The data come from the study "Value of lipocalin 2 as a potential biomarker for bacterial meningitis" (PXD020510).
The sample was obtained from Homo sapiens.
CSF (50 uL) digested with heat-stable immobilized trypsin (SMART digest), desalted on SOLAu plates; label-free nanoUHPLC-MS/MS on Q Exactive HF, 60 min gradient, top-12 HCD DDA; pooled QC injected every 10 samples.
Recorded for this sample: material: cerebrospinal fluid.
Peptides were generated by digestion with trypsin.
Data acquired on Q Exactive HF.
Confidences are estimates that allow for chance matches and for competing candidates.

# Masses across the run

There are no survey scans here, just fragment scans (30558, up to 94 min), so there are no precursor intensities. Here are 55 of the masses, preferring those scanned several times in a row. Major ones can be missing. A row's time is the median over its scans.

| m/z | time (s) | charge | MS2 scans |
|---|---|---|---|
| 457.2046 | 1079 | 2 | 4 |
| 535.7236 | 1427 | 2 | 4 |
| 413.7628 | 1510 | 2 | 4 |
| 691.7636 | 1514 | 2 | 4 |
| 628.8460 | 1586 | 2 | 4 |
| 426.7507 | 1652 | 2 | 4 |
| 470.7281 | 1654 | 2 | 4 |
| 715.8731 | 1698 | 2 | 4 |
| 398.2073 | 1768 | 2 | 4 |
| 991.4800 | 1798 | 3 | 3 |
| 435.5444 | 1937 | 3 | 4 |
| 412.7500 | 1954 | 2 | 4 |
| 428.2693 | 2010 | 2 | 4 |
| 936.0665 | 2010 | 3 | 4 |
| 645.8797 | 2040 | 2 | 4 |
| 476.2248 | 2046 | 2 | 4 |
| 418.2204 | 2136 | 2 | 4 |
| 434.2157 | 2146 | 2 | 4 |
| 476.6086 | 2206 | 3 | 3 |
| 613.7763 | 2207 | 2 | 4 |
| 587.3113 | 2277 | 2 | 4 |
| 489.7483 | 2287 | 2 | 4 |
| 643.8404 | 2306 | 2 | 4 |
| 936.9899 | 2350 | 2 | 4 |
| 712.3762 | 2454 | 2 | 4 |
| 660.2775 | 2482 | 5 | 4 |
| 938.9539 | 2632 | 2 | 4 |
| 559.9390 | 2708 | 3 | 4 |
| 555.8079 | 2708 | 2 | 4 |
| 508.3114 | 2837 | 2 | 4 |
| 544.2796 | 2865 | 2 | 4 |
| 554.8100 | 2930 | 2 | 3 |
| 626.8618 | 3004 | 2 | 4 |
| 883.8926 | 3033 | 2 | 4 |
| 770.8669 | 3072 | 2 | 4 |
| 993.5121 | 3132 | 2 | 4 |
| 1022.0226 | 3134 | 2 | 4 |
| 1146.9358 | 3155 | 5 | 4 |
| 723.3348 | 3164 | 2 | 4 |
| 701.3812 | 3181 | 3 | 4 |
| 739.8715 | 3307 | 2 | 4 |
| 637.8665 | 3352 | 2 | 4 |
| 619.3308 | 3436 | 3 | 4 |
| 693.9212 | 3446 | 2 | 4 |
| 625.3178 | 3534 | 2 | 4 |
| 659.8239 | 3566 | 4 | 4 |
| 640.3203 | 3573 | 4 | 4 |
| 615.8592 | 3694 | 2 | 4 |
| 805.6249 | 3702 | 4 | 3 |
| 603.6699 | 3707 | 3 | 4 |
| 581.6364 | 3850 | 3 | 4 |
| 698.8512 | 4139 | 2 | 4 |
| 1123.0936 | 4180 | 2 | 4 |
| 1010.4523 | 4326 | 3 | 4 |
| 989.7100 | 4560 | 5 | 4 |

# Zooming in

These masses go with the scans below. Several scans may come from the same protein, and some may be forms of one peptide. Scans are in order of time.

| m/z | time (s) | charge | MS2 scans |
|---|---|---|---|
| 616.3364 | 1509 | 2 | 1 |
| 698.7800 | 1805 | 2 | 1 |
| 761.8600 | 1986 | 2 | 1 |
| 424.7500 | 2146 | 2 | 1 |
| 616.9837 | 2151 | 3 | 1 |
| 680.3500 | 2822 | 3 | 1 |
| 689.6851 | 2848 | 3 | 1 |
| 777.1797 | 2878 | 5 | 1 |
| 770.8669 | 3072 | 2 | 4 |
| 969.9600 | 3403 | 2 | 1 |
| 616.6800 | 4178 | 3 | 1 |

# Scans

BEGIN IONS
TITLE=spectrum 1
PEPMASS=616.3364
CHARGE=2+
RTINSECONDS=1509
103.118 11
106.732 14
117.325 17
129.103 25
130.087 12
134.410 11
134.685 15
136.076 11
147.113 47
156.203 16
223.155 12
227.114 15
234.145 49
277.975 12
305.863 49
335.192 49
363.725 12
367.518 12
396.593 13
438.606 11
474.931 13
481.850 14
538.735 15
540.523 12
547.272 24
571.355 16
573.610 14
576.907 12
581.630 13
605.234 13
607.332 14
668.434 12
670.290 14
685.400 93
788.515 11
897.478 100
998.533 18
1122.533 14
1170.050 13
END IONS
Labelled peaks: y1-18 at 129.103, y1-17 at 130.087, y1 at 147.113, b2-17 at 227.114, y2 at 234.145, y3 at 335.192, y5 at 547.272, b5 at 571.355, prec-18^2 at 607.332, b6 at 685.400, b8 at 897.478, b9 at 998.533
Putative IDs:
  SRITINPDTSK	confident, 99%
From: Immunoglobulin heavy variable 6-1 (IGHV6-1, A0A0B4J1U7)

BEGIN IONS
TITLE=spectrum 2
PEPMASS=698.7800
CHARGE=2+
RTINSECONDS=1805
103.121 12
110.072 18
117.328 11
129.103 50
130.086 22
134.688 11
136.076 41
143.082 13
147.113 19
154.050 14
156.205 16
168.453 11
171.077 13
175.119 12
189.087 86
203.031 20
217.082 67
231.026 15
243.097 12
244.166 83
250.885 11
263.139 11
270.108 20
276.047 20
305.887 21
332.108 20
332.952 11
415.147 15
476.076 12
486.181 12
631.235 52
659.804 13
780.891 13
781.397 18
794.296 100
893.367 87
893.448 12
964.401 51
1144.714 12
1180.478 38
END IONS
Labelled peaks: imm Y at 136.076, y1 at 175.119, a2 at 189.087, b2 at 217.082, int(VY) at 263.139, b3 at 332.108, b4-18 at 415.147, b5-18 at 486.181, y4 at 631.235, y5 at 794.296, y6 at 893.367, y7 at 964.401, y9 at 1180.478
Putative IDs:
  SEDTAVYYC[+119.0041]AR	possible, 40%
  something else	possible, 60%
From: Immunoglobulin heavy variable 1-69D (IGHV1-69D, A0A0B4J2H0) (or a close relative), if the peptide is right

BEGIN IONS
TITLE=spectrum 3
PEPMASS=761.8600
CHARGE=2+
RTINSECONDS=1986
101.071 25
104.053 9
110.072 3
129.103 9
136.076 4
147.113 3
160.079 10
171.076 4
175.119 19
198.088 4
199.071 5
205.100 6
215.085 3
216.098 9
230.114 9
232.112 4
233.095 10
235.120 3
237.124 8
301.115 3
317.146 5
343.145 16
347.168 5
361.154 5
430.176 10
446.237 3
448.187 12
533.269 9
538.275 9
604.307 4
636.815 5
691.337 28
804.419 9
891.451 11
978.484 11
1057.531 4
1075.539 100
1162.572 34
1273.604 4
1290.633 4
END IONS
Labelled peaks: imm Q at 101.071, imm M at 104.053, y1 at 175.119, int(QS-18) at 198.088, a2 at 205.100, b2-18 at 215.085, int(QS) at 216.098, int(TQ) at 230.114, b2 at 233.095, int(TQS) at 317.146, b3-18 at 343.145, y3 at 347.168, b3 at 361.154, b4-18 at 430.176, y4 at 446.237, b4 at 448.187, y5 at 533.269, y11^2 at 538.275, y6 at 604.307, y13-18^2 at 636.815, y7 at 691.337, y8 at 804.419, y9 at 891.451, y10 at 978.484, y11-18 at 1057.531, y11 at 1075.539, y12 at 1162.572, y13-17 at 1273.604, y13 at 1290.633
Putative IDs:
  MTQSPSSLSASVGDR	confident, 99%
From: Immunoglobulin kappa variable 1-27 (IGKV1-27, A0A075B6S5) (or a close relative)

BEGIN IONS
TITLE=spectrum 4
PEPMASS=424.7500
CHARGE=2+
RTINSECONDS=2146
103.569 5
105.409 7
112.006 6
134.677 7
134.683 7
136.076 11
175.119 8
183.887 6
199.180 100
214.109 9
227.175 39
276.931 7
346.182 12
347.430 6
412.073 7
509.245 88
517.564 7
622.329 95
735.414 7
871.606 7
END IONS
Labelled peaks: imm Y at 136.076, y1 at 175.119, a2 at 199.180, b2 at 227.175, y3 at 346.182, y4 at 509.245, y5 at 622.329, y6 at 735.414
Putative IDs:
  LLLYNGR	confident, 98%
From: Cadherin EGF LAG seven-pass G-type receptor 2 (CELSR2, Q9HCU4) (or a close relative)

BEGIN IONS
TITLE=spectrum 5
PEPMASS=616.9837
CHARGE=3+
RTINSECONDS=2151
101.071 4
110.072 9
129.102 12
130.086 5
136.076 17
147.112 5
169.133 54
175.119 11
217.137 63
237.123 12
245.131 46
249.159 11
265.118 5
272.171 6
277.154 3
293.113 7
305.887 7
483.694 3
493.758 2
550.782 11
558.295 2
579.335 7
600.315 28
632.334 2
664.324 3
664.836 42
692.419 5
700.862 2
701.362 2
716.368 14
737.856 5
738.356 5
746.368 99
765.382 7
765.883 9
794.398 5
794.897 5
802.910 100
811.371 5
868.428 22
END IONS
Labelled peaks: imm Y at 136.076, y1 at 175.119, a2 at 217.137, b2 at 245.131, int(IY-28) at 249.159, int(YE-28) at 265.118, int(IY) at 277.154, int(YE) at 293.113, y10^2 at 550.782, y11^2 at 600.315, y12^2 at 664.836, y13-17^2 at 737.856, y13-17^2+i at 738.356, y13^2 at 746.368, y14-17^2 at 794.398, y14-17^2+i at 794.897, y14^2 at 802.910, y15^2 at 868.428
Putative IDs:
  LMIYEVSNRP[+15.9949]SGVPDR	unlikely, 20%
  LMIYEVSNRPSGVP[+15.9949]DR	unlikely, 20%
  something else	possible, 60%
From: Immunoglobulin lambda variable 2-18 (IGLV2-18, A0A075B6J9), if the peptide is right

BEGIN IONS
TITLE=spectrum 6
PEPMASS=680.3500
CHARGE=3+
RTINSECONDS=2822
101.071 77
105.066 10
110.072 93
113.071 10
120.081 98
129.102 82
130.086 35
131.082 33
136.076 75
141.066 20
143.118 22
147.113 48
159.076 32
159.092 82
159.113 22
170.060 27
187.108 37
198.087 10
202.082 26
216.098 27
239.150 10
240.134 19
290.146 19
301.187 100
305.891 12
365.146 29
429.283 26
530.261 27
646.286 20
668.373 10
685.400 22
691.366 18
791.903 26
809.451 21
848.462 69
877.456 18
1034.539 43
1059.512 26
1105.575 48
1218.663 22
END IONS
Labelled peaks: imm Q at 101.071, y1-18 at 129.102, y1-17 at 130.086, a2 at 131.082, imm Y at 136.076, b2-18 at 141.066, y1 at 147.113, b2 at 159.076, imm W at 159.092, y2-17 at 187.108, int(SQ-18) at 198.087, int(SN) at 202.082, int(SQ) at 216.098, y3 at 301.187, int(SNY) at 365.146, y4 at 429.283, y6-17 at 668.373, y6 at 685.400, y11^2 at 691.366, y13^2 at 791.903, y7 at 848.462, y8 at 1034.539, y9 at 1105.575, y10 at 1218.663
Putative IDs:
  ASQGISNYLAWYQQKPGK	confident, 98%
From: Immunoglobulin kappa variable 1-27 (IGKV1-27, A0A075B6S5)

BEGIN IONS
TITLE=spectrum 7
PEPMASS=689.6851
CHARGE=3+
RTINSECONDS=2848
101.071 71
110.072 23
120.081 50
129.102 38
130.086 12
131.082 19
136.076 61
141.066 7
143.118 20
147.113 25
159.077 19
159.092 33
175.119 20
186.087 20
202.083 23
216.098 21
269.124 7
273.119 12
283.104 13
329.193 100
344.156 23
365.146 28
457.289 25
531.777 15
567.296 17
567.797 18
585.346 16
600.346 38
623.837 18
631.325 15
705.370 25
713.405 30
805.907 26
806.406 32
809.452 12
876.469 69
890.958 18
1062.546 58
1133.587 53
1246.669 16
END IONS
Labelled peaks: no ion series assigned
Putative IDs: not identified

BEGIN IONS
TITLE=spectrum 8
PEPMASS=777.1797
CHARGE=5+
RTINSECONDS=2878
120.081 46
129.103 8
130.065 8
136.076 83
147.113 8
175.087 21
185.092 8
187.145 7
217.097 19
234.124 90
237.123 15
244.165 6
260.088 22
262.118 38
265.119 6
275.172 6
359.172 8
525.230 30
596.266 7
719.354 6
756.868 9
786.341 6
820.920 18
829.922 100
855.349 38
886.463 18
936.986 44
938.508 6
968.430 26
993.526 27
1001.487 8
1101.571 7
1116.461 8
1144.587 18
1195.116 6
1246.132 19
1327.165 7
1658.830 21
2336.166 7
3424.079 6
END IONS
Labelled peaks: imm F at 120.081, y1-18 at 129.103, imm Y at 136.076, y1 at 147.113, int(PS) at 185.092, a2 at 234.124, int(YT-28) at 237.123, int(SGD) at 260.088, b2 at 262.118, int(YT) at 265.119, b3 at 359.172, int(PPSQD) at 525.230, int(PPSQDA) at 596.266, b7 at 786.341, y16-18^2 at 820.920, y16^2 at 829.922, y17^2 at 886.463, y18^2 at 936.986, y19^2 at 993.526, b11 at 1116.461, y22^2 at 1144.587, y23^2 at 1195.116, y25^2 at 1327.165, y16 at 1658.830
Putative IDs:
  NFPPSQDASGDLYTTSSQLTLP[+15.9949]ATQCLAGKSVTCHVK	unlikely, 20%
  NFPPSQDASGDLYTTSSQLTLPATQCLAGKSVTCH[+15.9949]VK	unlikely, 10%
  something else	likely, 70%
From: Immunoglobulin heavy constant alpha 1 (IGHA1, P01876), if the peptide is right

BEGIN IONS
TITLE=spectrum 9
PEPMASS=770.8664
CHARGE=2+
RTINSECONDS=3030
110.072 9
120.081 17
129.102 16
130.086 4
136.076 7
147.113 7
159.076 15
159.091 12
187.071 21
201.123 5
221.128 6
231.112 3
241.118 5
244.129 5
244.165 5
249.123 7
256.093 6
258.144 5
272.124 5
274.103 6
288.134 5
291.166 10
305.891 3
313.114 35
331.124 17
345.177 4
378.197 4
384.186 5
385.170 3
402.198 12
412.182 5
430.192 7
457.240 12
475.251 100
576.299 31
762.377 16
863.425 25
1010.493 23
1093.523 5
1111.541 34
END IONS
Labelled peaks: imm F at 120.081, y1-18 at 129.102, y1-17 at 130.086, y1 at 147.113, a2 at 159.076, imm W at 159.091, b2 at 187.071, int(VT) at 201.123, int(TF-28) at 221.128, int(TF-18) at 231.112, int(SGV) at 244.129, int(TF) at 249.123, b3-18 at 256.093, int(GVT) at 258.144, int(PSS) at 272.124, b3 at 274.103, int(TW) at 288.134, y3 at 291.166, b4-18 at 313.114, b4 at 331.124, int(SGVT) at 345.177, y4 at 378.197, a5 at 402.198, b5-18 at 412.182, b5 at 430.192, y5-18 at 457.240, y5 at 475.251, y6 at 576.299, y7 at 762.377, y8 at 863.425, y9 at 1010.493, y10-18 at 1093.523, y10 at 1111.541
Putative IDs:
  DASGVTFTWTPSSGK	confident, 99%
From: Immunoglobulin heavy constant alpha 1 (IGHA1, P01876)

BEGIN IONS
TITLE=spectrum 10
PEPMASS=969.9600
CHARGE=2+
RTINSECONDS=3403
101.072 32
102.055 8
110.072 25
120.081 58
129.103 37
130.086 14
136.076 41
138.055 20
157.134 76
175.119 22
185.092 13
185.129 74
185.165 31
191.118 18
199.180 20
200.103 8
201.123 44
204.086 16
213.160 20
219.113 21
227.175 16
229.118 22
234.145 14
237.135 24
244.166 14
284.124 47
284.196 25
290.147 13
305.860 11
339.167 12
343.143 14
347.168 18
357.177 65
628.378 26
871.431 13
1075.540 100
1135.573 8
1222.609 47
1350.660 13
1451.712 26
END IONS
Labelled peaks: imm Q at 101.072, y1 at 175.119, a2 at 201.123, b2 at 229.118, y2 at 290.147, b3-18 at 339.167, y3 at 347.168, b3 at 357.177, y12 at 1222.609, y13 at 1350.660, y14 at 1451.712
Putative IDs:
  DIQMTQTTSS[+27.9949]LSASLGDR	unlikely, 5%
  DIQMTQTTSSLS[+27.9949]ASLGDR	unlikely, 5%
  DIQMTQTTS[+27.9949]SLSASLGDR	unlikely, 5%
  DIQMTQTTSSLSAS[+27.9949]LGDR	unlikely, 5%
  something else	likely, 80%

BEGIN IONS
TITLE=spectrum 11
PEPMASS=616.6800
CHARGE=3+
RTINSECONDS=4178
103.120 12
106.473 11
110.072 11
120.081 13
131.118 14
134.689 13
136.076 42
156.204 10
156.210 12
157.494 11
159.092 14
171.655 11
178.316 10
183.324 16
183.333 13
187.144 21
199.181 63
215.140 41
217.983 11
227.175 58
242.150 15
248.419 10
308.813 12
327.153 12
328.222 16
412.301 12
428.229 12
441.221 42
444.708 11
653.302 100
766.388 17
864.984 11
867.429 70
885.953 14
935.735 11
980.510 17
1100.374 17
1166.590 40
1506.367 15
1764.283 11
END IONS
Labelled peaks: imm H at 110.072, imm W at 159.092, int(LT-28) at 187.144, a2 at 199.181, int(LT) at 215.140, b2 at 227.175, int(LQ) at 242.150, y5^2 at 327.153, b3 at 328.222, int(LQW) at 428.229, y3 at 441.221, y5 at 653.302, y6 at 766.388, y7 at 867.429, y8 at 980.510, y9 at 1166.590
Putative IDs:
  ILTILQWLTLPDHER	confident, 99%
From: Autotaxin (ENPP2, Q13822)

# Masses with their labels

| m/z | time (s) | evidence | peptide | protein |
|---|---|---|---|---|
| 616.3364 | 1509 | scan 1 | SRITINPDTSK | IGHV6-1 |
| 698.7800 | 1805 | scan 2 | SEDTAVYYC[+119.0041]AR (only a guess) | IGHV1-69D (or a close relative), if the peptide is right |
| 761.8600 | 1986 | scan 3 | MTQSPSSLSASVGDR | IGKV1-27 (or a close relative) |
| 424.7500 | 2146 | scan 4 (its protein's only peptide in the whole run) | LLLYNGR | CELSR2 (or a close relative) (rests on one peptide) |
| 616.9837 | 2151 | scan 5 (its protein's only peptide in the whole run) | LMIYEVSNRP[+15.9949]SGVPDR (only a guess) | IGLV2-18, if the peptide is right (rests on one peptide) |
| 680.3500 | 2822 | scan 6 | ASQGISNYLAWYQQKPGK | IGKV1-27 |
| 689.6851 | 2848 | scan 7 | unassigned | - |
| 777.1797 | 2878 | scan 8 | NFPPSQDASGDLYTTSSQLTLP[+15.9949]ATQCLAGKSVTCHVK (only a guess) | IGHA1, if the peptide is right |
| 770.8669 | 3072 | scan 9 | DASGVTFTWTPSSGK | IGHA1 |
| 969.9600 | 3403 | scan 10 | DIQMTQTTSS[+27.9949]LSASLGDR (only a guess) | - |
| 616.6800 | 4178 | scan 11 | ILTILQWLTLPDHER | ENPP2 |

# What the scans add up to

- Scans 3 and 6: 2 peptides of Immunoglobulin kappa variable 1-27 (IGKV1-27, A0A075B6S5). These scans cover residues 26-40 and 47-64 of its 117 residues. 1 of the peptides could also come from a close relative.